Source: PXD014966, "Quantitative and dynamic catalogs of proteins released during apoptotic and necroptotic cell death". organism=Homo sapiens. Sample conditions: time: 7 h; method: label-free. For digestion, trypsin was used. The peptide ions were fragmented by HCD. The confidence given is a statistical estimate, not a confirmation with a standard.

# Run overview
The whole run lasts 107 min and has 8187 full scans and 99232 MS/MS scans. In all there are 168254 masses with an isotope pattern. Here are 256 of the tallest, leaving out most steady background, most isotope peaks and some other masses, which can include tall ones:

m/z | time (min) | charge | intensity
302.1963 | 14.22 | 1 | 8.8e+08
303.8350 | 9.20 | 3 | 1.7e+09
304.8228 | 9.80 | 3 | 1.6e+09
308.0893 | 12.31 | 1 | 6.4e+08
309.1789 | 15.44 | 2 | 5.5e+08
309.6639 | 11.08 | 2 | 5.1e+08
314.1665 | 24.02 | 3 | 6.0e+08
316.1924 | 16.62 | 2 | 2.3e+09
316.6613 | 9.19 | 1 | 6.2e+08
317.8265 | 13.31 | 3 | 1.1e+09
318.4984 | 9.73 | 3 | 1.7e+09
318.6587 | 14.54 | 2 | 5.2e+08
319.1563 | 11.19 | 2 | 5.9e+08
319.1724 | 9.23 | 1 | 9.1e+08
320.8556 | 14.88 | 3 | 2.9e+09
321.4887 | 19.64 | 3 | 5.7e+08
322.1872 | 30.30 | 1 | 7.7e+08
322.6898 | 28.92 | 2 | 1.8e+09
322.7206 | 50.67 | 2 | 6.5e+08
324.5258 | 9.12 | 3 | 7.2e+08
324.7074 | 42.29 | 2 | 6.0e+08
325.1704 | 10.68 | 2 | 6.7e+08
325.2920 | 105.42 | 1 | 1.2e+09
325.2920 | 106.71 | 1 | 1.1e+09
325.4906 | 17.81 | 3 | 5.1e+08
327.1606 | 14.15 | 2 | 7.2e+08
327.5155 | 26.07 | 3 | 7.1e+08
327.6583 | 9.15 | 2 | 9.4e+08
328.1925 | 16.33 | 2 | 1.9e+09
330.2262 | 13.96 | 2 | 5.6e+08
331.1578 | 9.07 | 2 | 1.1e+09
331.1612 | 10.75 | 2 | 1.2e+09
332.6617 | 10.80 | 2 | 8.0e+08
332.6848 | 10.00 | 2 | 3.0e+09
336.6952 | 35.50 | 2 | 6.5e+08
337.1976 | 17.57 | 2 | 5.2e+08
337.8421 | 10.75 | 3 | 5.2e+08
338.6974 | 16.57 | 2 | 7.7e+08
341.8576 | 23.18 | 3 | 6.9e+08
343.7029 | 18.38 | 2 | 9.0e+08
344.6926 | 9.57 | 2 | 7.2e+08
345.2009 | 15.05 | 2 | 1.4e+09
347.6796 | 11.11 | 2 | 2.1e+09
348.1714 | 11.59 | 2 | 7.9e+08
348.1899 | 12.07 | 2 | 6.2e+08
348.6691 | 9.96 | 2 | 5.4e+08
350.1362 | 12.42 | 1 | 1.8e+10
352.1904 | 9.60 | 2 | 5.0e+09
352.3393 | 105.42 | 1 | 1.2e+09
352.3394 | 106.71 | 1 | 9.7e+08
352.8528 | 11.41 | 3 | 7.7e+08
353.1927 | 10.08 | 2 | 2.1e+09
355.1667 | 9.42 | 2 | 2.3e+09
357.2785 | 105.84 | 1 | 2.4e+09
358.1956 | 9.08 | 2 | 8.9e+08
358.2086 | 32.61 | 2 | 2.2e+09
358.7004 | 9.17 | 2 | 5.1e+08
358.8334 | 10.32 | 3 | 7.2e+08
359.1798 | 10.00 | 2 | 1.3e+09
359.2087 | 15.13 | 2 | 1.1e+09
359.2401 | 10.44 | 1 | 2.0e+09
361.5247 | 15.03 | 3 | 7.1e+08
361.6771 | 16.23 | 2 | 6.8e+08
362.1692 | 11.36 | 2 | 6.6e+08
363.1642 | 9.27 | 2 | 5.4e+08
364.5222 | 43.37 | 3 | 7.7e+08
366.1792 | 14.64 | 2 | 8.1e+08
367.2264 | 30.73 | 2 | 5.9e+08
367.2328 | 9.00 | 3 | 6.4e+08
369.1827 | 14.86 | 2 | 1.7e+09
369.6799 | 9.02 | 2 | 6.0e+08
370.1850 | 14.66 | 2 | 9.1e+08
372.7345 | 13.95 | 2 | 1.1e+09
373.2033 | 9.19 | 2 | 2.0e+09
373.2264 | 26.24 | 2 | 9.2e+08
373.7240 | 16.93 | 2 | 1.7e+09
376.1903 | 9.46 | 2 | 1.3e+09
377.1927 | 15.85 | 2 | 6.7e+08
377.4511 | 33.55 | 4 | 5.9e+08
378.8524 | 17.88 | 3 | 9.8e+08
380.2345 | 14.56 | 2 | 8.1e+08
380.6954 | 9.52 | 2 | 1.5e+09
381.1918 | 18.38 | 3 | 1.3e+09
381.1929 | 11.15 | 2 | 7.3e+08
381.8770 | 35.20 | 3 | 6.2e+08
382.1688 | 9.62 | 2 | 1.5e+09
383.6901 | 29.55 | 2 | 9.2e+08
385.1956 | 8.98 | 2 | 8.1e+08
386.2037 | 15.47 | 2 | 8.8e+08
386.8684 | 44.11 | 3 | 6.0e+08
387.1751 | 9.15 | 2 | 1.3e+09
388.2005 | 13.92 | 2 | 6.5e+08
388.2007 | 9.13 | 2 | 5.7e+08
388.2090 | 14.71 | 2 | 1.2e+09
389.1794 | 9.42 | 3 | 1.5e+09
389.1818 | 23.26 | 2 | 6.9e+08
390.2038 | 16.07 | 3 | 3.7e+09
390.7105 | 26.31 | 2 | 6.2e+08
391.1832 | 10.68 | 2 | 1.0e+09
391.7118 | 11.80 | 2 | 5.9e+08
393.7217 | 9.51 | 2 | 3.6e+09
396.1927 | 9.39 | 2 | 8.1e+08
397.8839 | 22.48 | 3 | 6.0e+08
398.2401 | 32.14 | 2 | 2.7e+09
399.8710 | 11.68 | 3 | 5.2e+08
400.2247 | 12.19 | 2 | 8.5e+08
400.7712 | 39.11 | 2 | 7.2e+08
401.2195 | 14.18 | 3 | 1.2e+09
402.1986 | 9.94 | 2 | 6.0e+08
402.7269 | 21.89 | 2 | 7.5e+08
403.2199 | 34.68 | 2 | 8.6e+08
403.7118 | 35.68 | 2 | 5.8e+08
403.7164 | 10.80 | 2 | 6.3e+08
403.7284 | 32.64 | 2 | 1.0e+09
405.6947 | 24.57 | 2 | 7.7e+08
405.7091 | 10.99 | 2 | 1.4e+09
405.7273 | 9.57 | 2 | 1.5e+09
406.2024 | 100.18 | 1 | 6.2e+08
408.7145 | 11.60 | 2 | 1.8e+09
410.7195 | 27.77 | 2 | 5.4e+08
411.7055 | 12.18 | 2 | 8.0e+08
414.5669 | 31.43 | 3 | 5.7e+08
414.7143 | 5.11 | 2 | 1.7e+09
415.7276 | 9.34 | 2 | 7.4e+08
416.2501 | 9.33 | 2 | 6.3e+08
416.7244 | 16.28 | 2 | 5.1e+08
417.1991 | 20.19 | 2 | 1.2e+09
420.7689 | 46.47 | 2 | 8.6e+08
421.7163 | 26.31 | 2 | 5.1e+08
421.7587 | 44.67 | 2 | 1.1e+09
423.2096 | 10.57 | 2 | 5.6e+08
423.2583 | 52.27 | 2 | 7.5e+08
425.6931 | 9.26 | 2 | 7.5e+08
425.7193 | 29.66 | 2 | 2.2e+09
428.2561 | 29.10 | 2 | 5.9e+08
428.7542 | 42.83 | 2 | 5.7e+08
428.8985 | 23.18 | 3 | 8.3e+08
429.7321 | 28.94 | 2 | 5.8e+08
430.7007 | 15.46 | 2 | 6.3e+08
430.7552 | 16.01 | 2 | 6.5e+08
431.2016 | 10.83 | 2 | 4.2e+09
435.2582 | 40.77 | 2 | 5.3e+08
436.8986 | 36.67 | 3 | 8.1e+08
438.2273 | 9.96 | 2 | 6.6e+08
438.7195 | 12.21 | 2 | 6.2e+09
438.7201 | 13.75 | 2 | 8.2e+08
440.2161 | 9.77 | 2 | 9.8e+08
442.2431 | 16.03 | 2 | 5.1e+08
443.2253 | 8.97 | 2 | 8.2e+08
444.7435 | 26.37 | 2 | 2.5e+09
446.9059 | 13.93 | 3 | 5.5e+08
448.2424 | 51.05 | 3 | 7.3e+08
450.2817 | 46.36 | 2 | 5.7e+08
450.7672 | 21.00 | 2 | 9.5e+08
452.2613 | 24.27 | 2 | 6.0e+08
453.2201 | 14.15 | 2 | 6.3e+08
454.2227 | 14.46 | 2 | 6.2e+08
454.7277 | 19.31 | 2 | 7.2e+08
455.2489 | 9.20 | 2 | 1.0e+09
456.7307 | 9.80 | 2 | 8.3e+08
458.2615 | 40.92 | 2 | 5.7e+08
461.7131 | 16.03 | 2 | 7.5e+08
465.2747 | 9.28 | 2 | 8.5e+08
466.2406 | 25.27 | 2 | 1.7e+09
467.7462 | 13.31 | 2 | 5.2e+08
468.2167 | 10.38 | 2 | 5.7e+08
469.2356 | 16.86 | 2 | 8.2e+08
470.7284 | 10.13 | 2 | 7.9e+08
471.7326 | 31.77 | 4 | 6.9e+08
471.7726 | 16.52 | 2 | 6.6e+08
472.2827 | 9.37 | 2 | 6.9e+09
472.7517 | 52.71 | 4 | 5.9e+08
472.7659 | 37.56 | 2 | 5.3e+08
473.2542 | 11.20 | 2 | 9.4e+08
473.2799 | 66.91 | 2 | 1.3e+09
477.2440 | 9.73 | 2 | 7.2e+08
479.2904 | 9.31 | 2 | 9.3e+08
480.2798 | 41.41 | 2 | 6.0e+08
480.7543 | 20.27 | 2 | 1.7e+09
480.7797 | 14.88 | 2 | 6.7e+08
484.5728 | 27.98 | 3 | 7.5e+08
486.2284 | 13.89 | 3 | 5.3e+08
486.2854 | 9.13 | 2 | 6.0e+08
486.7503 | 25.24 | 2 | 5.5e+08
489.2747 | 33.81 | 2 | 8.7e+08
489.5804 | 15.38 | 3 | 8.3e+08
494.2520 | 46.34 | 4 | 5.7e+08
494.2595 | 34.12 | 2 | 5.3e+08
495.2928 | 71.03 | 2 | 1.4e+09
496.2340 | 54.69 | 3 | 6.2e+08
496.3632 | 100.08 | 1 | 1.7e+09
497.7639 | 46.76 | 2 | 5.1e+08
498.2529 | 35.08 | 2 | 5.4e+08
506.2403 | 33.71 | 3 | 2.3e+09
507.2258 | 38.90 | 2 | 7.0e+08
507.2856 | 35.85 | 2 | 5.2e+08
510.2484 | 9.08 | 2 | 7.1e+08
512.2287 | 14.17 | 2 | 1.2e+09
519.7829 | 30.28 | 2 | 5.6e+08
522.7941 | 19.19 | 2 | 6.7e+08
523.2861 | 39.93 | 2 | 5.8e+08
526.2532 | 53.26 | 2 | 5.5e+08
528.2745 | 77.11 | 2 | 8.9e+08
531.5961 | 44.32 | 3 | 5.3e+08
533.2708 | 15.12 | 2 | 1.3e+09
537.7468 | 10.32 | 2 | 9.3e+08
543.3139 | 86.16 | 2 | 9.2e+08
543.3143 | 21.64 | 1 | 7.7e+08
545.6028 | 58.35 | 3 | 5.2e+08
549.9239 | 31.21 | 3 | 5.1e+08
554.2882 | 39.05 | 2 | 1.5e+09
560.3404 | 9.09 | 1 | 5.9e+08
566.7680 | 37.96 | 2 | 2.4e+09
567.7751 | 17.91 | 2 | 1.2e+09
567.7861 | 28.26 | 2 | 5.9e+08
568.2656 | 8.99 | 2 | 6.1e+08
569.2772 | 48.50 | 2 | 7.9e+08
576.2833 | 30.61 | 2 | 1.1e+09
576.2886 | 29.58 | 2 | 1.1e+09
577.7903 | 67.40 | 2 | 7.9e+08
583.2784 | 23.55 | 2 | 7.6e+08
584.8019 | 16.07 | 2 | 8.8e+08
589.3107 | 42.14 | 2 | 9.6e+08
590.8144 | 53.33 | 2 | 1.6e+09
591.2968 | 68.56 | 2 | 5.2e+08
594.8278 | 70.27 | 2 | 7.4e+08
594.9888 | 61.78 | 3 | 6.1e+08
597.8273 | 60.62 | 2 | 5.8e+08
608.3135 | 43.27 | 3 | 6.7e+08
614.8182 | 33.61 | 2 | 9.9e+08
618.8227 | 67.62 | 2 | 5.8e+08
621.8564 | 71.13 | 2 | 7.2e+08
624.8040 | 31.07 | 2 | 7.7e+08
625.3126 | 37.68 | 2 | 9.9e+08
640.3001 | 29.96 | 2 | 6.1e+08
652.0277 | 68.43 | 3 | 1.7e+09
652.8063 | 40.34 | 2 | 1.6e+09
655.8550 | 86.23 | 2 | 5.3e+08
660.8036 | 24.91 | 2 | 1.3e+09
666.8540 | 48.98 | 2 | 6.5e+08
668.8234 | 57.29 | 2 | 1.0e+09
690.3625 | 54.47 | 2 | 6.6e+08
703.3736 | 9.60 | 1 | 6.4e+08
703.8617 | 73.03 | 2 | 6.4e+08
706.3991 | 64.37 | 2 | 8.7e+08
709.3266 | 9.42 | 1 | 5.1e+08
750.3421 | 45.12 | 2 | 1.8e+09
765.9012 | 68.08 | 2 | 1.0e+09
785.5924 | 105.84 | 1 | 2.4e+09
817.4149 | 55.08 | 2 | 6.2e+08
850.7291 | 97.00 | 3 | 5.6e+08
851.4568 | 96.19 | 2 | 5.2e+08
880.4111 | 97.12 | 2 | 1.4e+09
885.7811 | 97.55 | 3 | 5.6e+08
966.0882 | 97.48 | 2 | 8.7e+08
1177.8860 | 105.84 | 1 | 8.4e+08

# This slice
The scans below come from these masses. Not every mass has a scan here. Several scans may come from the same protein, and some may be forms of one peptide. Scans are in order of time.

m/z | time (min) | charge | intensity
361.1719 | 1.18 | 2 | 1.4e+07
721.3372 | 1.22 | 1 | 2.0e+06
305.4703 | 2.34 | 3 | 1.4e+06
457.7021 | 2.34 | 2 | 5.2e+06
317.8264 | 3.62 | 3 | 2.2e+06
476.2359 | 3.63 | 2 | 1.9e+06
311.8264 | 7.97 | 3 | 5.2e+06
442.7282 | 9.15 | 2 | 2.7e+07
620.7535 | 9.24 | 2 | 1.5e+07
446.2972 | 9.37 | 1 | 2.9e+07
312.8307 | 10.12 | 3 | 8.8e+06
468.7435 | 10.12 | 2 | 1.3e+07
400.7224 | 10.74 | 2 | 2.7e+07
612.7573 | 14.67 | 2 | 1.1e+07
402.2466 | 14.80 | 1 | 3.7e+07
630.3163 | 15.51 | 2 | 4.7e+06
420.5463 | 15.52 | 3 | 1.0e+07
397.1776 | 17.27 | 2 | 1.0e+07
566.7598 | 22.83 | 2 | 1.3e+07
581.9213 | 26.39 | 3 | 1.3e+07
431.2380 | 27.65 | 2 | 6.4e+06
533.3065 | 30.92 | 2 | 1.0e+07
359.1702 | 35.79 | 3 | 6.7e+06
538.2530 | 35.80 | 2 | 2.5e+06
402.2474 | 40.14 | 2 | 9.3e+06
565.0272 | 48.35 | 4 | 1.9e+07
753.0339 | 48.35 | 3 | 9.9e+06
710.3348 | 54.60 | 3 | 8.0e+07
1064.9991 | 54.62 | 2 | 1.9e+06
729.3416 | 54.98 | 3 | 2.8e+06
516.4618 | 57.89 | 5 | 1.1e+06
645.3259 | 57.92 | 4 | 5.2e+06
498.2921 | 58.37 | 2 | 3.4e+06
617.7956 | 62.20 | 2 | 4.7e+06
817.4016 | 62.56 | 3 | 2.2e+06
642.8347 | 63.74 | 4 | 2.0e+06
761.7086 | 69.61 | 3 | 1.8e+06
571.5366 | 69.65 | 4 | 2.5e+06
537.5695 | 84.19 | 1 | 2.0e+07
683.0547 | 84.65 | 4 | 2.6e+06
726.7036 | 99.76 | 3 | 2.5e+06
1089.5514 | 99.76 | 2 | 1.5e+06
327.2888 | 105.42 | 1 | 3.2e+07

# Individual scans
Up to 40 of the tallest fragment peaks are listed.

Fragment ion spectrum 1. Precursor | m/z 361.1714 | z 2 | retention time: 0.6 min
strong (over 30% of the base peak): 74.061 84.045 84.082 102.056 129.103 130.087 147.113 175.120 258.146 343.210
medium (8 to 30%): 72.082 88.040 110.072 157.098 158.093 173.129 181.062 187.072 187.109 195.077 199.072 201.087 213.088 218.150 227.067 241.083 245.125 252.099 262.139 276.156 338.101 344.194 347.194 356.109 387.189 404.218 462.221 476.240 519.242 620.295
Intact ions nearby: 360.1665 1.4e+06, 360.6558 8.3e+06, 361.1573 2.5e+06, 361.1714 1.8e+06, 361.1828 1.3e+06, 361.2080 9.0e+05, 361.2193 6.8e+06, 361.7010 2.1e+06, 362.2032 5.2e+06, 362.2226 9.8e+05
Peak labels: 147.113 is y1; 84.045 is immonium E-H2O; 129.103 is y1-H2O; 130.087 is y1-NH3; 84.082 is immonium K-NH3; 258.146 is y3-NH3; 102.056 is immonium E; 74.061 is a1; 387.189 is y4-NH3; 519.242 is y5; 218.150 is y2; 88.040 is immonium D; 620.295 is y6; 404.218 is y4
Peptide matches:
1. TTDEGAK (prob. 99%)

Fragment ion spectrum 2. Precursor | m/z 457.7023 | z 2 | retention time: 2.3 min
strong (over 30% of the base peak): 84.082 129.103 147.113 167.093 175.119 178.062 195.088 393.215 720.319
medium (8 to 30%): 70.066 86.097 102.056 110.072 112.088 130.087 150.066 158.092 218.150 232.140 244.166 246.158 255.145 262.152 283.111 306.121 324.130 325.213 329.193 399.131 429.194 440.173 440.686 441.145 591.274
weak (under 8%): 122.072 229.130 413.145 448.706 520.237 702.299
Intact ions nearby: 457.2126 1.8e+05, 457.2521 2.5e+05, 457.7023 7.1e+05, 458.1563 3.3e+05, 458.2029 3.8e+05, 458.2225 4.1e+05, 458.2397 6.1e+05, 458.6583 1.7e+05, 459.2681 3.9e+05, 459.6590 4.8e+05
Peak labels: 195.088 is b2; 175.119 is y1; 720.319 is y6; 167.093 is a2; 591.274 is y5; 262.152 is y2; 110.072 is immonium H; 112.088 is immonium R-NH3; 429.194 is y7 2+; 324.130 is b3; 158.092 is y1-NH3; 102.056 is immonium E; 306.121 is b3-H2O; 520.237 is y4
Peptide matches:
1. GHEAEESR (prob. 99%)

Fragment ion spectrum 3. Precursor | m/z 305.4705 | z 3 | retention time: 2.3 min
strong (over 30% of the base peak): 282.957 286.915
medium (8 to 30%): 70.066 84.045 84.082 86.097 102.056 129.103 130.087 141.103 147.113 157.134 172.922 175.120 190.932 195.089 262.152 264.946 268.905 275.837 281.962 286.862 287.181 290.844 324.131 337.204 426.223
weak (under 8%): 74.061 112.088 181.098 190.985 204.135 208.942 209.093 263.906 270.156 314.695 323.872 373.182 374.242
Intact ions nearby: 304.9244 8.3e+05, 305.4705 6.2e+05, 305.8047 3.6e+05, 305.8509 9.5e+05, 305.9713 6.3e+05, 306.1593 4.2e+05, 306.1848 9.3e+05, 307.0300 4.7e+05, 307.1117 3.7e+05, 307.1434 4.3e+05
Same neutral mass as scan 2, in a different charge state and at about the same time. The peaks in common include scan 2's b2, b3, y1 and y2.
Peak labels: 84.045 is immonium E-H2O; 175.120 is y1; 102.056 is immonium E; 262.152 is y2; 195.089 is b2; 324.131 is b3; 112.088 is immonium R-NH3; 373.182 is y3-H2O
Peptide matches:
1. GHEAEESR (prob. 90%)

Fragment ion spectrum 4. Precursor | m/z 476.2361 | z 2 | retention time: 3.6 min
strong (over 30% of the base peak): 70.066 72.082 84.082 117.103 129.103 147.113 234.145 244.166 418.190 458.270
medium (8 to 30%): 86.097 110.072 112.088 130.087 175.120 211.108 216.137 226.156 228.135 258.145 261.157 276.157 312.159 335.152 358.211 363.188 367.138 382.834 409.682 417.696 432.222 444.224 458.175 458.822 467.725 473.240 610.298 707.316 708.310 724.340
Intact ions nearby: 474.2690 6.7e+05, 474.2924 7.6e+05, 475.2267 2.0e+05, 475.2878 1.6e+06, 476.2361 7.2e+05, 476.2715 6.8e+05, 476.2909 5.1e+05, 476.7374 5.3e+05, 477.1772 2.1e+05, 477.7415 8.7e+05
Peak labels: 72.082 is immonium V; 84.082 is immonium K-NH3; 129.103 is y1-H2O; 418.190 is y7-NH3 2+; 147.113 is y1; 70.066 is immonium P; 244.166 is y2; 228.135 is b2; 724.340 is y6; 417.696 is y7-H2O 2+; 110.072 is immonium H; 130.087 is y1-NH3; 211.108 is b2-NH3; 358.211 is y3; 708.310 is b6; 610.298 is y5; 707.316 is y6-NH3; 226.156 is y2-H2O; 367.138 is NHD internal; 473.240 is y4; 467.725 is precursor-NH3 2+
Peptide matches:
1. VQNHDNPK (prob. 99%)

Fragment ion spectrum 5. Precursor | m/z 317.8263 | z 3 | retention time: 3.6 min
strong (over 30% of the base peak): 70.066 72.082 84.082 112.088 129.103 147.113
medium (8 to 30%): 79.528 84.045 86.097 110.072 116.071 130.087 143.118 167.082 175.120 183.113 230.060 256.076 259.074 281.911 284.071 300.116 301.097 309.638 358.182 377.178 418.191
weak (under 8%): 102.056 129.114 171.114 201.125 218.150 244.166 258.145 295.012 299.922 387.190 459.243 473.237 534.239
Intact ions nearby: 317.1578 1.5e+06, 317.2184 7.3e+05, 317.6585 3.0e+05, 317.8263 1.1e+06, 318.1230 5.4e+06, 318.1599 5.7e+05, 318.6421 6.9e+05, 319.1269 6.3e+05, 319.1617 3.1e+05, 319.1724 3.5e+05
Same neutral mass as scan 4, in a different charge state and at about the same time. The peaks in common include scan 4's y1, y2 and y4.
Peak labels: 72.082 is immonium V; 147.113 is y1; 129.103 is y1-H2O; 84.082 is immonium K-NH3; 70.066 is immonium P; 130.087 is y1-NH3; 84.045 is immonium Q-NH3; 418.191 is y7-NH3 2+; 110.072 is immonium H; 244.166 is y2; 473.237 is y4
Peptide matches:
1. VQNHDNPK (prob. 90%)

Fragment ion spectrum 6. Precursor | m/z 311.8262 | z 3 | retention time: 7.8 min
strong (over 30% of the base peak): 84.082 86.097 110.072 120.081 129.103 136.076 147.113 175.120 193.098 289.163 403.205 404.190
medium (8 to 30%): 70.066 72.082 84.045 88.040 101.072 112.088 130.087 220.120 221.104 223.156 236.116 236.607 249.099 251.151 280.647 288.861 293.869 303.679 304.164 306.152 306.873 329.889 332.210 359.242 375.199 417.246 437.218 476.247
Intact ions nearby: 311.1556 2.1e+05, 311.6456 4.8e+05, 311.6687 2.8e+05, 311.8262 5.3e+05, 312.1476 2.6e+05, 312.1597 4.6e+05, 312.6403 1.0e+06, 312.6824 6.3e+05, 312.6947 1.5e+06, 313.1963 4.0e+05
Peak labels: 86.097 is immonium L/I; 110.072 is immonium H; 175.120 is y1; 403.205 is y6 2+; 304.164 is y2; 84.045 is immonium E-H2O; 249.099 is b2-NH3; 417.246 is y3; 112.088 is immonium R-NH3; 306.152 is precursor-NH3 3+; 101.072 is a1
Peptide matches:
1. QHNHLER (prob. 95%)

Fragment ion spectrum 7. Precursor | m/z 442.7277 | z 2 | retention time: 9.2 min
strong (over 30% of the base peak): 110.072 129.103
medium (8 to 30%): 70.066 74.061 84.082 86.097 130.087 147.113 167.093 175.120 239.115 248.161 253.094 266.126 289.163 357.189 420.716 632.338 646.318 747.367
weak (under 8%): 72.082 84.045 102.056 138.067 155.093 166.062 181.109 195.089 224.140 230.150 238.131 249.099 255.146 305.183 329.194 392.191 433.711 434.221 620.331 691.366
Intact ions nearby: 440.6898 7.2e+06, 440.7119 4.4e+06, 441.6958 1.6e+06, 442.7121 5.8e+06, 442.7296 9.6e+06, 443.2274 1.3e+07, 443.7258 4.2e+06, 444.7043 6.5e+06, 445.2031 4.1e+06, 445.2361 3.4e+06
Peak labels: 110.072 is immonium H; 129.103 is y1-H2O; 147.113 is y1; 84.082 is immonium K-NH3; 266.126 is b2; 130.087 is y1-NH3; 248.161 is y2; 74.061 is immonium T; 86.097 is immonium L/I; 249.099 is b2-NH3; 102.056 is immonium E; 238.131 is a2; 434.221 is precursor-NH3 2+; 84.045 is immonium E-H2O; 230.150 is y2-H2O
Peptide matches:
1. HQLEETK (prob. 95%)

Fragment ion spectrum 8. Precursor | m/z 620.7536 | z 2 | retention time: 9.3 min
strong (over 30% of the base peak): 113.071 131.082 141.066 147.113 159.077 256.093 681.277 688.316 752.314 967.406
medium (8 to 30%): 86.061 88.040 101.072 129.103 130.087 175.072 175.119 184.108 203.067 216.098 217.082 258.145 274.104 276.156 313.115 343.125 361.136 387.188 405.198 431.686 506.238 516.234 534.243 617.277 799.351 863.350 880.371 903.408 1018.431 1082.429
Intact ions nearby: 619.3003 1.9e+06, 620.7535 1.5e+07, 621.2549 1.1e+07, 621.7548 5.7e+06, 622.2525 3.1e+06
Peak labels: 752.314 is y6; 141.066 is b2-H2O; 131.082 is a2; 159.077 is b2; 256.093 is b3-H2O; 688.316 is y6-CH4SO; 681.277 is y5; 147.113 is y1; 967.406 is y8; 534.243 is y4; 276.156 is y2; 129.103 is y1-H2O; 1082.429 is y9; 258.145 is y2-H2O; 903.408 is y8-CH4SO; 203.067 is DS internal; 880.371 is y7; 1018.431 is y9-CH4SO; 863.350 is y7-NH3; 101.072 is immonium Q; 361.136 is b4; 617.277 is y5-CH4SO; 387.188 is y3-H2O; 130.087 is y1-NH3; 175.072 is DS-CO internal; 274.104 is b3; 216.098 is SQ internal; 343.125 is b4-H2O; 516.234 is y4-H2O; 405.198 is y3; 431.686 is y7-H2O 2+; 217.082 is TD internal; 88.040 is immonium D
Peptide matches:
1. GTDSQAM(ox)EEEK (prob. 99%)

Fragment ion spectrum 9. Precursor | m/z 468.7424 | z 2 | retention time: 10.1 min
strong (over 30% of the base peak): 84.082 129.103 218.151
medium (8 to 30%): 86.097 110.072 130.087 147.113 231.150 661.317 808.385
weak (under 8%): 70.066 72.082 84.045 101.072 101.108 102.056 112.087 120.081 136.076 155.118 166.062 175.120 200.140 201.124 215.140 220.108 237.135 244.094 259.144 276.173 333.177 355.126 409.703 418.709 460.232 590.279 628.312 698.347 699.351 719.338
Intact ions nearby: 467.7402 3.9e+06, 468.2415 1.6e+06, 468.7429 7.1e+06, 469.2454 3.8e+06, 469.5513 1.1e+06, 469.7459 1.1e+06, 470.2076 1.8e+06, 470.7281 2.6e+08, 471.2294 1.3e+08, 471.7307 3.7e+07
Peak labels: 84.082 is immonium K-NH3; 129.103 is y1-H2O; 218.151 is y2; 147.113 is y1; 661.317 is y6; 808.385 is y7; 130.087 is y1-NH3; 101.108 is a1; 101.072 is immonium Q; 719.338 is b6; 102.056 is immonium E; 120.081 is immonium F; 460.232 is precursor-NH3 2+; 333.177 is y3; 84.045 is immonium E-H2O; 590.279 is y5; 200.140 is y2-H2O; 276.173 is b2; 259.144 is b2-NH3; 201.124 is y2-NH3
Peptide matches:
1. KFAEQDAK (prob. 99%)

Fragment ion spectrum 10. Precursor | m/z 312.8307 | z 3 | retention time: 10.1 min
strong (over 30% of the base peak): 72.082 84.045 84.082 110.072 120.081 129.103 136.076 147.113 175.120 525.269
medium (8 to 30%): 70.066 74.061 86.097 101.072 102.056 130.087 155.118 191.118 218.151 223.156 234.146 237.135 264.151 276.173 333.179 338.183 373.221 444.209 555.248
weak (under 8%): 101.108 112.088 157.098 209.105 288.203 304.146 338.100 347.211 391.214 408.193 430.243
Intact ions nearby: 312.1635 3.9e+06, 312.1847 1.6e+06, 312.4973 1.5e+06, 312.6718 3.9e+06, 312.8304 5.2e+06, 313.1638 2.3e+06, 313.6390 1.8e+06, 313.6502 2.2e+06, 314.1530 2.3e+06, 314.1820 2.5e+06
The same neutral mass as scan 9, in a different charge state and at about the same time. Shared peaks include that scan's b2, y1, y2 and y3.
Peak labels: 129.103 is y1-H2O; 84.082 is immonium K-NH3; 84.045 is immonium E-H2O; 147.113 is y1; 120.081 is immonium F; 218.151 is y2; 130.087 is y1-NH3; 102.056 is immonium E; 74.061 is y1 2+; 101.072 is immonium Q; 333.179 is y3; 444.209 is y4-NH3; 276.173 is b2; 101.108 is a1; 347.211 is b3
Peptide matches:
1. KFAEQDAK (prob. 98%)

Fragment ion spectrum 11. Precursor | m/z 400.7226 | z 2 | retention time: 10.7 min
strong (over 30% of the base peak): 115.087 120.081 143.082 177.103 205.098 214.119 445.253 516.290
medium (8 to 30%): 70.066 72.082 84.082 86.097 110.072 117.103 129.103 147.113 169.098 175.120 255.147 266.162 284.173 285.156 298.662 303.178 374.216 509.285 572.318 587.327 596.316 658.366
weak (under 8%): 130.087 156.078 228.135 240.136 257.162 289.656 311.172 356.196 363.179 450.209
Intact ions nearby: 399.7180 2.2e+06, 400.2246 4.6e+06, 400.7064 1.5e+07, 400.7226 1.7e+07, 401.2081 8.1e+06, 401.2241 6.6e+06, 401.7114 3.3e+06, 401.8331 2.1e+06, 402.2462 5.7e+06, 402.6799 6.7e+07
Peak labels: 143.082 is b2; 214.119 is b3; 115.087 is a2; 516.290 is y5; 72.082 is immonium V; 175.120 is y1; 587.327 is y6; 285.156 is b4; 658.366 is y7; 257.162 is a4; 356.196 is AVQG internal
Peptide matches:
1. AAAAVQGGR (prob. 98%)

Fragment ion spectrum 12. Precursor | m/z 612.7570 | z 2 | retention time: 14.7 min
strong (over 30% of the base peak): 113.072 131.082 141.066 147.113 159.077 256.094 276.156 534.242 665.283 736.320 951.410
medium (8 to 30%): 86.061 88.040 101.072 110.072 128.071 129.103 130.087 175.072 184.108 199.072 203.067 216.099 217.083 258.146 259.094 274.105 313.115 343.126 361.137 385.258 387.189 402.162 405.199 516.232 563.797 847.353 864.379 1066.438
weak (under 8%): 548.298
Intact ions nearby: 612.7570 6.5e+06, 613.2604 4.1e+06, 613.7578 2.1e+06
Relative to scan 8, the neutral mass is about 15.99 Da lighter. The peaks in common include that scan's b2, b3, b4, y1, y2, y3 and y4. Shifted by that mass: that scan's y5 to 665.283, y6 to 736.320, y7 to 864.379, y8 to 951.410, y9 to 1066.438.
Peak labels: 736.320 is y6; 665.283 is y5; 131.082 is a2; 141.066 is b2-H2O; 159.077 is b2; 256.094 is b3-H2O; 534.242 is y4; 276.156 is y2; 147.113 is y1; 951.410 is y8; 847.353 is y7-NH3; 1066.438 is y9; 129.103 is y1-H2O; 387.189 is y3-H2O; 258.146 is y2-H2O; 405.199 is y3; 203.067 is DS internal; 101.072 is immonium Q; 130.087 is y1-NH3; 864.379 is y7; 361.137 is b4; 516.232 is y4-H2O; 274.105 is b3; 175.072 is DS-CO internal; 216.099 is SQ internal; 343.126 is b4-H2O; 88.040 is immonium D; 217.083 is TD internal; 259.094 is EE internal; 199.072 is TD-H2O internal; 402.162 is DSQA internal
Peptide matches:
1. GTDSQAMEEEK (prob. 99%)

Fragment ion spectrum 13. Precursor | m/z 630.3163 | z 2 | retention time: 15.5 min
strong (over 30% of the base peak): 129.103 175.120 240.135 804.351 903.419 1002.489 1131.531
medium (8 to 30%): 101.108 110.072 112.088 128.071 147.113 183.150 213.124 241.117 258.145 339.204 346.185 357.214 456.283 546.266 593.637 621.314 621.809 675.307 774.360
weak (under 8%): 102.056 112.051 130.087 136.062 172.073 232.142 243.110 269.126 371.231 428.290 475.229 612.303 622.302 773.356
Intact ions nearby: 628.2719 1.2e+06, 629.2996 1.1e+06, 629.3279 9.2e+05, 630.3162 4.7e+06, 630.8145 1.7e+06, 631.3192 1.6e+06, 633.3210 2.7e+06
Peak labels: 804.351 is y7; 903.419 is y8; 1002.489 is y9; 240.135 is b2-H2O; 175.120 is y1; 1131.531 is y10; 675.307 is y6; 546.266 is y5; 357.214 is b3; 258.145 is b2; 621.809 is precursor-NH3 2+; 101.108 is a1; 339.204 is b3-H2O; 346.185 is y3; 621.314 is precursor-H2O 2+; 241.117 is b2-NH3; 456.283 is b4; 112.088 is immonium R-NH3; 232.142 is y2; 172.073 is NG internal; 102.056 is immonium E; 475.229 is y4; 428.290 is a4
Peptide matches:
1. KEVVEEAENGR (prob. 99%)

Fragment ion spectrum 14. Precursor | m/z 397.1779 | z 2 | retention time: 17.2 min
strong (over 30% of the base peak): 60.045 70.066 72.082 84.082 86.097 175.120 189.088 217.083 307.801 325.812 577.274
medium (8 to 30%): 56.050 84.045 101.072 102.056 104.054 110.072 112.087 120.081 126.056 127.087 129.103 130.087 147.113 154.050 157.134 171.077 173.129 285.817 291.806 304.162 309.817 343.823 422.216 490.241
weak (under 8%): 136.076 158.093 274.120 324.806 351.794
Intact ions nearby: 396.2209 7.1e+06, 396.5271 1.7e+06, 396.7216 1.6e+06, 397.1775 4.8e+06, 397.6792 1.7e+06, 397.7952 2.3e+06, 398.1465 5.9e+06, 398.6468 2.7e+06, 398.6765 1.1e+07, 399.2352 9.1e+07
Peak labels: 189.088 is a2; 577.274 is y5; 175.120 is y1; 217.083 is b2; 60.045 is a1; 102.056 is immonium E; 84.045 is immonium E-H2O; 490.241 is y4; 112.087 is immonium R-NH3; 158.093 is y1-NH3
Peptide matches:
1. SESSNNR (prob. 85%)
2. something unlisted (prob. 15%)

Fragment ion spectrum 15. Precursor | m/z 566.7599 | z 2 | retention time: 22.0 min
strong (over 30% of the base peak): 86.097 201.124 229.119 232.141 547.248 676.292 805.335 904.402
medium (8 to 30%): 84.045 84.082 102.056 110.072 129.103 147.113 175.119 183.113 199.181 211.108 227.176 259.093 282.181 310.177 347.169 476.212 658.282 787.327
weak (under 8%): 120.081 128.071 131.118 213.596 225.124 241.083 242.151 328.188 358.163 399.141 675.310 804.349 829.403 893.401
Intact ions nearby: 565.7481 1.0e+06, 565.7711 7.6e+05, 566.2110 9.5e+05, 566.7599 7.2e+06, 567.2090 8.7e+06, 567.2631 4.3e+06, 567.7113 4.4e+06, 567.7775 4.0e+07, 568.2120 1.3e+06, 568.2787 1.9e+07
Peak labels: 201.124 is a2; 229.119 is b2; 805.335 is y7; 232.141 is y2; 676.292 is y6; 904.402 is y8; 547.248 is y5; 347.169 is y3; 476.212 is y4; 310.177 is b3-H2O; 102.056 is a1; 211.108 is b2-H2O; 787.327 is y7-H2O; 175.119 is y1; 84.045 is immonium E-H2O; 658.282 is y6-H2O; 259.093 is EE internal; 241.083 is EE-H2O internal; 358.163 is VEE internal; 328.188 is b3
Peptide matches:
1. EVVEEAEN(deam)GR (prob. 99%)

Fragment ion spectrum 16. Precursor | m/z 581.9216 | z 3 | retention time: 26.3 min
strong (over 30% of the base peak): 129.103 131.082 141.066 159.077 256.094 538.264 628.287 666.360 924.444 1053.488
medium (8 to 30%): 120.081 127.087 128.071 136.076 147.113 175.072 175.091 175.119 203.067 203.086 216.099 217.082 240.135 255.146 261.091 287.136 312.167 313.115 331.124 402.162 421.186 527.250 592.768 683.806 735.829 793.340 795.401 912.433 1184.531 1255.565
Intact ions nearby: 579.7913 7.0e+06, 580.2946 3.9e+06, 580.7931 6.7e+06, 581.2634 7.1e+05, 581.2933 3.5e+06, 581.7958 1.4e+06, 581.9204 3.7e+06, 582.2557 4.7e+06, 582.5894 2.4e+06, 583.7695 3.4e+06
Against scan 12, the neutral mass is about 519.24 Da heavier. Recurring here: scan 12's b2. Moved by the same mass: scan 12's y1 to 666.360 (y6 here), y2 to 795.401 (y7 here), y3 to 924.444 (y8 here), y4 to 1053.488 (y9 here), y5 to 1184.531 (y10 here).
Peak labels: 538.264 is y5; 141.066 is b2-H2O; 131.082 is a2; 159.077 is b2; 628.287 is y11 2+; 256.094 is b3-H2O; 1053.488 is y9; 924.444 is y8; 666.360 is y6; 216.099 is SQ internal; 592.768 is y10 2+; 402.162 is DSQA internal; 1184.531 is y10; 287.136 is SQA internal; 312.167 is y3; 217.082 is TD internal; 175.091 is AM-CO internal; 683.806 is y12-NH3 2+; 795.401 is y7; 313.115 is DSQ-H2O internal; 255.146 is y2; 793.340 is y14 2+; 331.124 is DSQ internal; 1255.565 is y11; 735.829 is y13 2+; 527.250 is y9 2+; 203.067 is DS internal; 421.186 is PEGH internal; 261.091 is ME internal; 175.072 is DS-CO internal; 203.086 is AM internal
Peptide matches:
1. GTDSQAMEEEKPEGHV (prob. 99%)

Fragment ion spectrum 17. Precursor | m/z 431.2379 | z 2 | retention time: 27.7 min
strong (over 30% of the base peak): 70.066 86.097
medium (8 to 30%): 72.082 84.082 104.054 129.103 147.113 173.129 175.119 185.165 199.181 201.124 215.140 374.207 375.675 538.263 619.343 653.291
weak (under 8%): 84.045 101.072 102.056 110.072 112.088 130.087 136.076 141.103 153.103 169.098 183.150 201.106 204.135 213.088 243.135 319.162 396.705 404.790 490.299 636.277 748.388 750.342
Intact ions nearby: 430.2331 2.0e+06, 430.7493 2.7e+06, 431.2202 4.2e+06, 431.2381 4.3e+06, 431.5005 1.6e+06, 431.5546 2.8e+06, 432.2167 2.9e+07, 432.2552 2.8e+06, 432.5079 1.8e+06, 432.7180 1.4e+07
Peak labels: 86.097 is immonium L/I; 84.082 is immonium K-NH3; 215.140 is a2; 129.103 is y1-H2O; 619.343 is y5; 147.113 is y1; 84.045 is immonium E-H2O; 243.135 is b2; 102.056 is immonium E; 130.087 is y1-NH3; 490.299 is y4; 748.388 is y6
Peptide matches:
1. LEEKTNK (prob. 70%)
2. something unlisted (prob. 30%)

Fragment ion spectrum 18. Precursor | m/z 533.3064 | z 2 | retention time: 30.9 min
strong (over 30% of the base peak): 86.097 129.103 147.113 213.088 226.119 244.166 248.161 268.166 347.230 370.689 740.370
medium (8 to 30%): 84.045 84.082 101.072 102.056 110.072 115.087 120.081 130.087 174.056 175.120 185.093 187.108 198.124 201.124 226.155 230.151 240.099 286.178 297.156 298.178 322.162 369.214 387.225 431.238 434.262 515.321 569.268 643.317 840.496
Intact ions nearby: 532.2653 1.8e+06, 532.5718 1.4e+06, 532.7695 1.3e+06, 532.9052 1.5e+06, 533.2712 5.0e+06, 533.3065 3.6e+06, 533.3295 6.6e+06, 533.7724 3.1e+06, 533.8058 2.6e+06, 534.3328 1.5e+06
Peak labels: 147.113 is y1; 129.103 is y1-H2O; 84.082 is immonium K-NH3; 230.151 is a2; 84.045 is immonium E-H2O; 130.087 is y1-NH3; 369.214 is b3-NH3; 298.178 is y3-NH3; 102.056 is immonium E; 201.124 is y2-NH3; 110.072 is immonium H
Peptide matches:
1. KEKHVEPAK (prob. 60%)
2. PQAQAALAAPK (prob. 15%)
3. something unlisted (prob. 25%)

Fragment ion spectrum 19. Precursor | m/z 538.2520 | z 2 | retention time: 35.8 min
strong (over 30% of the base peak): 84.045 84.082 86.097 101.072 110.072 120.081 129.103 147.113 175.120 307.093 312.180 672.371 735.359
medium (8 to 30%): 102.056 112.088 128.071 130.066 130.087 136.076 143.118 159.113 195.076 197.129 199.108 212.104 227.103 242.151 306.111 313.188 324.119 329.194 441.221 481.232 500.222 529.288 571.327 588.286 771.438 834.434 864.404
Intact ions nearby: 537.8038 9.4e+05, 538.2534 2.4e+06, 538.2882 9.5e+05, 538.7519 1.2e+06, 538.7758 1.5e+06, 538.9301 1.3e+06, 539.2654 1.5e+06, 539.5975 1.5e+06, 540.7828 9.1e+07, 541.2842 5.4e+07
Peak labels: 175.120 is y1; 735.359 is y5; 110.072 is immonium H; 84.045 is immonium E-H2O; 120.081 is immonium F; 312.180 is y2; 102.056 is immonium E; 588.286 is y4; 481.232 is y7 2+; 212.104 is b2; 195.076 is b2-NH3; 441.221 is y3; 324.119 is b3-NH3; 112.088 is immonium R-NH3; 864.404 is y6
Peptide matches:
1. NPEFFEHR (prob. 99%)

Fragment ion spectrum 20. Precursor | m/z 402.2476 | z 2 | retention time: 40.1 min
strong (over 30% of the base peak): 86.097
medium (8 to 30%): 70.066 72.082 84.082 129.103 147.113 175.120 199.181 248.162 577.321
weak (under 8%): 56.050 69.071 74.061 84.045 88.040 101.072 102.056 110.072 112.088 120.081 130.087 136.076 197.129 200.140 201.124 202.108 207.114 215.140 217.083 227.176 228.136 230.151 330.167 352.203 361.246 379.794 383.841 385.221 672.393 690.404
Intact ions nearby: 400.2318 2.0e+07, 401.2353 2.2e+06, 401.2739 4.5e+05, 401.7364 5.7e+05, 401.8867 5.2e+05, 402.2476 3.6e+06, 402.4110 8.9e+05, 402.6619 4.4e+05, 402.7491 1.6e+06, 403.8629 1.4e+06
Peak labels: 86.097 is immonium L/I; 199.181 is a2; 577.321 is y5; 84.082 is immonium K-NH3; 129.103 is y1-H2O; 147.113 is y1; 330.167 is ESL internal; 130.087 is y1-NH3; 690.404 is y6; 84.045 is immonium E-H2O; 227.176 is b2; 102.056 is immonium E; 215.140 is LT internal; 217.083 is ES internal; 197.129 is LT-H2O internal; 201.124 is SL internal; 672.393 is y6-H2O; 74.061 is immonium T
Peptide matches:
1. LLTESLK (prob. 30%)
2. IESLITK (prob. 15%)
3. something unlisted (prob. 55%)

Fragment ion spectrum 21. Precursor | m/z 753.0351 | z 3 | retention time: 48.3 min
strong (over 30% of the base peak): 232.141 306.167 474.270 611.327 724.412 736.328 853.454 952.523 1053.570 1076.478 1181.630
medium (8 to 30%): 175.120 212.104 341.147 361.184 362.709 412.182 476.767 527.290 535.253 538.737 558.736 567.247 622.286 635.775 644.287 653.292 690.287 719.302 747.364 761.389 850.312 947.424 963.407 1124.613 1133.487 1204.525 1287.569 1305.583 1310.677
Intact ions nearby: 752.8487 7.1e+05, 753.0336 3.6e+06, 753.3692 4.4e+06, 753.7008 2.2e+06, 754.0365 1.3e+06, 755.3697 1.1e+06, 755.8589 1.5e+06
Peak labels: 853.454 is y7; 611.327 is y5; 736.328 is b7; 1053.570 is y9; 952.523 is y8; 724.412 is y6; 474.270 is y4; 1181.630 is y11; 232.141 is y2; 306.167 is y5 2+; 212.104 is NP internal; 747.364 is precursor-NH3 3+; 361.184 is y3; 719.302 is b7-NH3; 947.424 is b9; 761.389 is y14 2+; 341.147 is PNE internal; 1204.525 is b12; 538.737 is b10 2+; 1124.613 is y10; 558.736 is b11-NH3 2+; 644.287 is b13-H2O 2+; 362.709 is y6 2+; 1310.677 is y12; 535.253 is b5; 1287.569 is b13-H2O; 527.290 is y9 2+; 622.286 is b6; 175.120 is y1; 476.767 is y8 2+; 1133.487 is b11; 567.247 is b11 2+; 1305.583 is b13; 653.292 is b13 2+
Peptide matches:
1. KGEGYSNPNEGATVEIHLEGR (prob. 99%)

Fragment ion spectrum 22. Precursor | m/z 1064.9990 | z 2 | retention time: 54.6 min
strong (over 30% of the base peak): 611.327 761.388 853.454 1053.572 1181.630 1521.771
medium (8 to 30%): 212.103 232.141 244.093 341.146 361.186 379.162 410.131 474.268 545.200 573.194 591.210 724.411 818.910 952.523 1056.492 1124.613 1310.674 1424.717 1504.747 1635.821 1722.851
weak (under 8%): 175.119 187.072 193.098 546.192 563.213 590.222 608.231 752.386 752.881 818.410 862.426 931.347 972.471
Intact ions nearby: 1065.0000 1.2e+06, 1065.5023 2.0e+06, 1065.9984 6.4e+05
Relative to scan 21, this peptide measures about 128.10 Da lighter. Recurring here: that scan's y6, y7, y8, y9, y10, y11, y12 and y14 2+. Moved by the same mass: that scan's b7 to 608.231 (b6 here).
Peak labels: 1521.771 is y14; 1181.630 is y11; 611.327 is y5; 853.454 is y7; 1053.572 is y9; 761.388 is y14 2+; 232.141 is y2; 724.411 is y6; 474.268 is y4; 361.186 is y3; 1310.674 is y12; 1056.492 is precursor-NH3 2+; 952.523 is y8; 1124.613 is y10; 1424.717 is y13; 341.146 is PNE internal; 591.210 is b6-NH3; 244.093 is b3; 1504.747 is y14-NH3; 1722.851 is y16; 212.103 is NP internal; 1635.821 is y15; 818.910 is y15 2+ isotope; 590.222 is b6-H2O; 818.410 is y15 2+; 752.881 is y14-NH3 2+; 752.386 is y14-H2O 2+; 931.347 is b9-NH3; 608.231 is b6; 187.072 is b2; 175.119 is y1
Peptide matches:
1. GEGYSNPNEGATVEIHLEGR (prob. 99%)

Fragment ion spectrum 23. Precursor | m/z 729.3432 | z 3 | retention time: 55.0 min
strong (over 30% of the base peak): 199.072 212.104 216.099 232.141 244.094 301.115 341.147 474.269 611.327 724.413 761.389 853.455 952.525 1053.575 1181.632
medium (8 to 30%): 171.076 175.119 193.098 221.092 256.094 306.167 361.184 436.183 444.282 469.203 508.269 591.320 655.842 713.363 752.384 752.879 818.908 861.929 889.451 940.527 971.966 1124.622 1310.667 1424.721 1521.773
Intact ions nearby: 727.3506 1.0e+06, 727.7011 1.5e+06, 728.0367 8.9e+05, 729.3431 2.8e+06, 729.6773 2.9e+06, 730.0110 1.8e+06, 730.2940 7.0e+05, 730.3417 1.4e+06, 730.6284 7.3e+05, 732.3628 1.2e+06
Relative to scan 22, this peptide measures about 57.02 Da heavier. The peaks in common include that scan's y7, y8, y9, y11, y12, y13, y14 and y14 2+. Moved by the same mass: that scan's b2 to 244.094, b3 to 301.115.
Peak labels: 761.389 is y14 2+; 244.094 is b2; 216.099 is a2; 853.455 is y7; 301.115 is b3; 611.327 is y5; 1181.632 is y11; 1053.575 is y9; 212.104 is NP internal; 952.525 is y8; 724.413 is y6; 474.269 is y4; 232.141 is y2; 341.147 is PNE internal; 752.879 is y14-NH3 2+; 1310.667 is y12; 361.184 is y3; 175.119 is y1; 193.098 is GY-CO internal; 752.384 is y14-H2O 2+; 1521.773 is y14; 1424.721 is y13; 591.320 is y11 2+; 971.966 is y18 2+; 221.092 is GY internal; 306.167 is y5 2+; 655.842 is y12 2+; 469.203 is PNEGA internal; 861.929 is y16 2+
Peptide matches:
1. (cam)-GEGYSNPNEGATVEIHLEGR (prob. 75%)
2. something unlisted (prob. 25%)

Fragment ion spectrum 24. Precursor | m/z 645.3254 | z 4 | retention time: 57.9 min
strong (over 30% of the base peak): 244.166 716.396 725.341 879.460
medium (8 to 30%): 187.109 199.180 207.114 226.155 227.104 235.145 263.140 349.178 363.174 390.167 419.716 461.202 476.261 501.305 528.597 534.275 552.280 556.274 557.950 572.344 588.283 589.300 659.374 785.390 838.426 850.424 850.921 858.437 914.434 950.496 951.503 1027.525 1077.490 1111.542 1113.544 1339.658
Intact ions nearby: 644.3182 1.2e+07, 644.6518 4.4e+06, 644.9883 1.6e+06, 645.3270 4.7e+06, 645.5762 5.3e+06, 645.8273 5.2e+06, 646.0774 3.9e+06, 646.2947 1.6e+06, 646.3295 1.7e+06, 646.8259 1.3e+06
Peak labels: 244.166 is y2; 716.396 is y8; 879.460 is y9; 725.341 is b6; 659.374 is y7; 501.305 is y5; 363.174 is b6 2+; 951.503 is b8; 227.104 is PE internal; 1111.542 is b9; 950.496 is y10; 572.344 is y6; 1339.658 is y13; 838.426 is b7; 226.155 is y2-H2O; 419.716 is b7 2+; 850.921 is b14 2+ isotope; 390.167 is PEY internal; 588.283 is b5; 461.202 is PEYA internal; 850.424 is b14 2+; 476.261 is b8 2+; 556.274 is b9 2+
Peptide matches:
1. KGEIC(cam)HLLC(cam)KPEYAYGSAGSLPK (prob. 99%)

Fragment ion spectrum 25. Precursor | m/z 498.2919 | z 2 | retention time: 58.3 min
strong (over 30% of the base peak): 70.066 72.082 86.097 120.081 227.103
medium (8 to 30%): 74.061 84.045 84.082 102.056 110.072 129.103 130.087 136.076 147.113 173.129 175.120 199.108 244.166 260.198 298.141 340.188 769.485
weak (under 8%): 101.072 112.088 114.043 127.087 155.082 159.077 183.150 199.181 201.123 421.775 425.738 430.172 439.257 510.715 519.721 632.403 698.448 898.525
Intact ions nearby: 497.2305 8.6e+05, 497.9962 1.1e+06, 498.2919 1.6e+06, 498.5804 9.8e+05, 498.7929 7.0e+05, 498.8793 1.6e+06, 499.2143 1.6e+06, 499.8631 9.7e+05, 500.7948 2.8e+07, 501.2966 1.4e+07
Peak labels: 86.097 is immonium L/I; 70.066 is immonium P; 72.082 is immonium V; 227.103 is b2; 129.103 is y1-H2O; 84.082 is immonium K-NH3; 199.108 is a2; 147.113 is y1; 84.045 is immonium E-H2O; 130.087 is y1-NH3; 298.141 is b3; 102.056 is immonium E; 260.198 is y2; 340.188 is PEL internal; 769.485 is y7; 698.448 is y6; 439.257 is PELV internal; 898.525 is y8
Peptide matches:
1. PEAPELVLK (prob. 99%)

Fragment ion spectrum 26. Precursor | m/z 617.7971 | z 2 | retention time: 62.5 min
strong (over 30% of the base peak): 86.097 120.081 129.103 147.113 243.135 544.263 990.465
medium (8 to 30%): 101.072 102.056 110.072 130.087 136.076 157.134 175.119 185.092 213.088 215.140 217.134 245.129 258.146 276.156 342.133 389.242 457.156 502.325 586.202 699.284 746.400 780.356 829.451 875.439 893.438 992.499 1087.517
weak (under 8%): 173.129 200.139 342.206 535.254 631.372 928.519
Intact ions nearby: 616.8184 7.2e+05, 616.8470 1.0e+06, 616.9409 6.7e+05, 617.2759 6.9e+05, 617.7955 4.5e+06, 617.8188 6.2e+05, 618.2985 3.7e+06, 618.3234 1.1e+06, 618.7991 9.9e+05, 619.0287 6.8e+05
Peak labels: 544.263 is y9 2+; 120.081 is immonium F; 86.097 is immonium L/I; 990.465 is y8; 243.135 is EI internal; 147.113 is y1; 129.103 is y1-H2O; 217.134 is a2; 130.087 is y1-NH3; 215.140 is EI-CO internal; 213.088 is PD internal; 875.439 is y7; 258.146 is y2-H2O; 389.242 is y3; 102.056 is immonium E; 276.156 is y2; 1087.517 is y9; 185.092 is PD-CO internal; 699.284 is PDEDEI internal; 457.156 is PDED internal; 586.202 is PDEDE internal; 746.400 is y6; 245.129 is b2; 342.133 is PDE internal; 502.325 is y4; 631.372 is y5; 535.254 is y9-H2O 2+
Peptide matches:
1. FPDEDEILEK (prob. 99%)

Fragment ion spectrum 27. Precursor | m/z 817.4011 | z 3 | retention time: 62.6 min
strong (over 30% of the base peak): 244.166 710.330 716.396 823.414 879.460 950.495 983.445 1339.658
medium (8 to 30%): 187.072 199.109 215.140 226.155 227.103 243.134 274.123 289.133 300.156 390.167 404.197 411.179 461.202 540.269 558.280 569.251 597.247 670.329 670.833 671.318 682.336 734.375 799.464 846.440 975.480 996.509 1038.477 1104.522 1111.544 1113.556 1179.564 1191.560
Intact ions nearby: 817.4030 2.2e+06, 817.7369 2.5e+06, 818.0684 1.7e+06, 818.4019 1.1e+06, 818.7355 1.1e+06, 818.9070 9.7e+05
Against scan 24, this peptide measures about 128.09 Da lighter. Recurring here: that scan's y2, y8, y9, y10 and y13. Moved by the same mass: scan 24's b6 to 597.247 (b5 here), b7 to 710.330 (b6 here), b8 to 823.414 (b7 here), b9 to 983.445 (b8 here).
Peak labels: 244.166 is y2; 879.460 is y9; 710.330 is b6; 823.414 is b7; 1339.658 is y13; 716.396 is y8; 983.445 is b8; 950.495 is y10; 227.103 is PE internal; 1113.556 is y11; 226.155 is y2-H2O; 597.247 is b5; 1111.544 is b9; 682.336 is a6; 1191.560 is b10-NH3; 390.167 is PEY internal; 734.375 is y14 2+; 289.133 is C(cam)K internal; 187.072 is b2; 569.251 is a5; 670.833 is y13 2+ isotope; 670.329 is y13 2+; 274.123 is IC(cam) internal; 411.179 is IC(cam)H internal; 199.109 is PE-CO internal; 300.156 is b3; 1038.477 is b19-H2O 2+; 461.202 is PEYA internal
Peptide matches:
1. GEIC(cam)HLLC(cam)KPEYAYGSAGSLPK (prob. 99%)
Looks chimeric with: ELEASEELDTIC(cam)PK, charge 2, m/z 817.39; its peaks: 243.134 is b2; 404.197 is y3; 846.440 is y7; 975.480 is y8; 1104.522 is y9

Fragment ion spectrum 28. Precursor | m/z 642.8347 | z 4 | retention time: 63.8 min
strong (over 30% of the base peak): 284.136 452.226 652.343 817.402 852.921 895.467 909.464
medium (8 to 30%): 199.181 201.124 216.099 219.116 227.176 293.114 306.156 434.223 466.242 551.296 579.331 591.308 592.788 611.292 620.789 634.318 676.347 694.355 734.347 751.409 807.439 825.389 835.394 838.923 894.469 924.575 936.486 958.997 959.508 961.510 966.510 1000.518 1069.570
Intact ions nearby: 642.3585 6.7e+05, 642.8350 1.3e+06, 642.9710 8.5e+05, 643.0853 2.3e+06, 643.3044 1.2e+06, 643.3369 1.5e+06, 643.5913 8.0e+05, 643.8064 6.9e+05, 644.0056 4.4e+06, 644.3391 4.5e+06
Peak labels: 852.921 is b15 2+; 452.226 is y4; 909.464 is b16 2+; 817.402 is b14 2+; 652.343 is y6; 284.136 is y2; 201.124 is IS internal; 1000.518 is b18-H2O 2+; 825.389 is b7; 551.296 is y5; 306.156 is PAH internal; 751.409 is y7; 611.292 is b5; 958.997 is b17 2+; 591.308 is b10 2+
Peptide matches:
1. DRPQNVDISRPPEEALVTVPAHQ (prob. 90%)

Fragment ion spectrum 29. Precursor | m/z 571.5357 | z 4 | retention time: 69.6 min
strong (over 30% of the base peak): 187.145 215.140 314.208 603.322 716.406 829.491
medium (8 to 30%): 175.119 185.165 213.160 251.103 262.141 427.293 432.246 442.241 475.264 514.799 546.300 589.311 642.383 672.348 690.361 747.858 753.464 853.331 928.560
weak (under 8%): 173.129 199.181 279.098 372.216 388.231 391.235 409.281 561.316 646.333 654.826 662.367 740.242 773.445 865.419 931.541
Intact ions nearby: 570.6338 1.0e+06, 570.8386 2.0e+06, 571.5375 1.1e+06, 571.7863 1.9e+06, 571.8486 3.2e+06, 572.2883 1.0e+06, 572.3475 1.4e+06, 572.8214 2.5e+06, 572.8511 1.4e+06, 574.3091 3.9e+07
Peak labels: 747.858 is y14 2+; 672.348 is b6-H2O; 442.241 is b4; 589.311 is b5; 690.361 is b6; 642.383 is y6; 262.141 is y2; 432.246 is y4; 654.826 is y12 2+; 561.316 is a5; 662.367 is a6
Peptide matches:
1. RDVAFTVGEGEDHDIPIGIDK (prob. 90%)

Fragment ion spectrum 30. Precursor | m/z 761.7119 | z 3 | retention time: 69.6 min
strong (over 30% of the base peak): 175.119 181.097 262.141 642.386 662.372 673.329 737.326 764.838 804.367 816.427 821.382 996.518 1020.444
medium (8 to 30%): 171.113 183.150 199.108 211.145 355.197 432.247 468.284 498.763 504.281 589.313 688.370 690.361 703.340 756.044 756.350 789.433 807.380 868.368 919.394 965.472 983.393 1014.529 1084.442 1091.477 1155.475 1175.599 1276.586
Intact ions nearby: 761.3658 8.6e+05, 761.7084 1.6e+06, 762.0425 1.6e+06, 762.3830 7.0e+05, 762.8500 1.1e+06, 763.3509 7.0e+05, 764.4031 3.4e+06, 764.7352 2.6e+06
Same neutral mass as scan 29, in a different charge state and at about the same time. Shared peaks include that scan's b5, b6, y2, y4 and y6.
Peak labels: 764.838 is b14 2+; 821.382 is b15 2+; 673.329 is b6-NH3; 642.386 is y6; 262.141 is y2; 432.247 is y4; 690.361 is b6; 756.044 is precursor-NH3 3+; 1276.586 is b12; 789.433 is b7; 589.313 is b5; 504.281 is y9 2+
Peptide matches:
1. RDVAFTVGEGEDHDIPIGIDK (prob. 90%)

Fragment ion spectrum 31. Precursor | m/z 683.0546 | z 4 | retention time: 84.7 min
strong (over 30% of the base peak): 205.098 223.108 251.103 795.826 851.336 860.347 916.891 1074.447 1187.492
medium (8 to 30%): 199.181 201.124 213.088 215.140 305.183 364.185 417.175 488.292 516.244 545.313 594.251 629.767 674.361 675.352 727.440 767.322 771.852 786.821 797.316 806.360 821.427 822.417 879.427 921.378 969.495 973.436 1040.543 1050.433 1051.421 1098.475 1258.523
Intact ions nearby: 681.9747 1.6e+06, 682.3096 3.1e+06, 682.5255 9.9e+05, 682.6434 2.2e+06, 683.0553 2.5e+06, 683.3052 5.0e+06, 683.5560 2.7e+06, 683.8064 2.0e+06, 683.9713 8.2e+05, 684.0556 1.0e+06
Peak labels: 795.826 is y15 2+; 860.347 is y16 2+; 916.891 is y17 2+; 205.098 is b2; 851.336 is y16-H2O 2+; 223.108 is SY-CO internal; 1187.492 is y10; 251.103 is SY internal; 1050.433 is y9; 921.378 is y8; 305.183 is y3; 973.436 is y18 2+; 806.360 is y7; 786.821 is y15-H2O 2+; 364.185 is SYL internal; 767.322 is y14 2+; 594.251 is y10 2+; 1258.523 is y11; 879.427 is b8-H2O; 201.124 is TV internal; 417.175 is b4-H2O; 629.767 is y11 2+; 516.244 is b5-H2O; 1098.475 is y20 2+
Peptide matches:
1. GFETVSYLLEGGSMAHEDFC(cam)GHTGK (prob. 99%)

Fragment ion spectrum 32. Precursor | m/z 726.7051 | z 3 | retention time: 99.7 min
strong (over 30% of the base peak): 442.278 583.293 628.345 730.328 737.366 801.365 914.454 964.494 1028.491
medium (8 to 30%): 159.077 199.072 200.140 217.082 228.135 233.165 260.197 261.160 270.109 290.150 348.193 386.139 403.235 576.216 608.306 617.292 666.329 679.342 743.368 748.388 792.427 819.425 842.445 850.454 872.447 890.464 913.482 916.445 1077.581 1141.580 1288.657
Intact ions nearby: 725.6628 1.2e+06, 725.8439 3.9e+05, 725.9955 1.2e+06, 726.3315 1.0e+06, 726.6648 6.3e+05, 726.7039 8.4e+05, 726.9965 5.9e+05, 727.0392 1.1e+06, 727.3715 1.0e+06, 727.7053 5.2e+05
Peak labels: 801.365 is y6; 1028.491 is y8; 737.366 is y6-CH4SO; 730.328 is y5; 964.494 is y8-CH4SO; 914.454 is y7; 583.293 is y4; 1141.580 is y9; 159.077 is b2; 666.329 is y5-CH4SO; 850.454 is y7-CH4SO; 233.165 is FL-CO internal; 270.109 is b3-H2O; 228.135 is LN internal; 890.464 is b9; 261.160 is FL internal; 290.150 is AAF internal; 819.425 is b8; 1288.657 is y10; 260.197 is y2; 617.292 is b6-H2O; 1077.581 is y9-CH4SO; 748.388 is b7; 348.193 is SFL internal; 200.140 is LN-CO internal; 872.447 is b9-H2O; 199.072 is SE-H2O internal; 217.082 is SE internal; 403.235 is LAAF internal
Peptide matches:
1. ASESFLLAAFLNLAM(ox)C(cam)YLK (prob. 99%)

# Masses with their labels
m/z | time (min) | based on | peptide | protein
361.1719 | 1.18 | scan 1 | TTDEGAK | FKBP5
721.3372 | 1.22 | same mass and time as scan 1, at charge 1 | TTDEGAK | FKBP5
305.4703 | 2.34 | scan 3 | GHEAEESR | OSBP
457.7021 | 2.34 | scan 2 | GHEAEESR | OSBP
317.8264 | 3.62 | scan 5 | VQNHDNPK | ABCB7
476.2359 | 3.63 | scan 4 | VQNHDNPK | ABCB7
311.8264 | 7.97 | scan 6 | QHNHLER | OSBP
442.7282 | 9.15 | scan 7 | HQLEETK | OSBP
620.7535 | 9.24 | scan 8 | GTDSQAM(ox)EEEK | FKBP5
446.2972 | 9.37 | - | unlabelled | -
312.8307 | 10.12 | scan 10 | KFAEQDAK | FKBP5
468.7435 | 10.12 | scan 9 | KFAEQDAK | FKBP5
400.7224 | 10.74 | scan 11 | AAAAVQGGR | SPCS2
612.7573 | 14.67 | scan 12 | GTDSQAMEEEK | FKBP5
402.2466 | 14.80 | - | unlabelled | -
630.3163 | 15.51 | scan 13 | KEVVEEAENGR | PTMA
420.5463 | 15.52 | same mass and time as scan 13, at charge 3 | KEVVEEAENGR | PTMA
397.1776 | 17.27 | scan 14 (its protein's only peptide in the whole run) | SESSNNR | TNRC6A (rests on one peptide)
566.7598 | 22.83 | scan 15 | EVVEEAEN(deam)GR | PTMA
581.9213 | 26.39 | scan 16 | GTDSQAMEEEKPEGHV | FKBP5
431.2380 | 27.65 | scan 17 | LEEKTNK (uncertain) | -
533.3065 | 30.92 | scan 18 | KEKHVEPAK (uncertain) | TRDN, if the peptide is right
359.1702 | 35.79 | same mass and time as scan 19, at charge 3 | NPEFFEHR | PAPSS1
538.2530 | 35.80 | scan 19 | NPEFFEHR | PAPSS1
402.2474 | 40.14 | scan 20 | LLTESLK (only a guess) | -
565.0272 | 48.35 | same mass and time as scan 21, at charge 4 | KGEGYSNPNEGATVEIHLEGR | FKBP5
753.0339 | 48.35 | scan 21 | KGEGYSNPNEGATVEIHLEGR | FKBP5
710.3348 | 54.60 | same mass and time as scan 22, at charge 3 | GEGYSNPNEGATVEIHLEGR | FKBP5
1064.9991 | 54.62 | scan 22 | GEGYSNPNEGATVEIHLEGR | FKBP5
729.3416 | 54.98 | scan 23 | (cam)-GEGYSNPNEGATVEIHLEGR (uncertain) | FKBP5, if the peptide is right
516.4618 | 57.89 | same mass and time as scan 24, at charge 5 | KGEIC(cam)HLLC(cam)KPEYAYGSAGSLPK | FKBP5
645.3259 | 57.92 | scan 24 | KGEIC(cam)HLLC(cam)KPEYAYGSAGSLPK | FKBP5
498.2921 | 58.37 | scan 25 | PEAPELVLK | PAPSS1
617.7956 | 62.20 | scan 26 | FPDEDEILEK | EIF2S2
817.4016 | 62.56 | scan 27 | GEIC(cam)HLLC(cam)KPEYAYGSAGSLPK | FKBP5
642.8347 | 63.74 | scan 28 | DRPQNVDISRPPEEALVTVPAHQ | PFKFB4
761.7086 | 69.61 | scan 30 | RDVAFTVGEGEDHDIPIGIDK | FKBP5
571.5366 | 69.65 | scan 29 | RDVAFTVGEGEDHDIPIGIDK | FKBP5
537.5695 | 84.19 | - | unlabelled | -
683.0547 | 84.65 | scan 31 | GFETVSYLLEGGSMAHEDFC(cam)GHTGK | PIR
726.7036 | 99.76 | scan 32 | ASESFLLAAFLNLAM(ox)C(cam)YLK | FKBP5
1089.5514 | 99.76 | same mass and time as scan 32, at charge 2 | ASESFLLAAFLNLAM(ox)C(cam)YLK | FKBP5
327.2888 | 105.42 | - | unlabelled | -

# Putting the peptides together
- Scans 1, 8, 9, 10, 12, 16, 21, 22, 24, 27, 29, 30 and 32: 10 peptides of Peptidyl-prolyl cis-trans isomerase FKBP5 (FKBP5, Q13451). These scans cover residues 2-8, 99-121, 155-175, 184-204, 311-329, 415-422 and 442-457 of its 457 residues. Scan 23 may belong here too.
- Scans 2, 3, 6 and 7: 3 peptides of Oxysterol-binding protein 1 (OSBP, P22059). These scans cover residues 314-320, 396-402 and 670-677 of its 807 residues.
- Scans 13 and 15: 2 peptides of Prothymosin alpha (PTMA, P06454). These scans cover residues 21-31 of its 111 residues.
- Scans 19 and 25: 2 peptides of Bifunctional 3'-phosphoadenosine 5'-phosphosulfate synthase 1 (PAPSS1, O43252). These scans cover residues 195-203 and 340-347 of its 624 residues.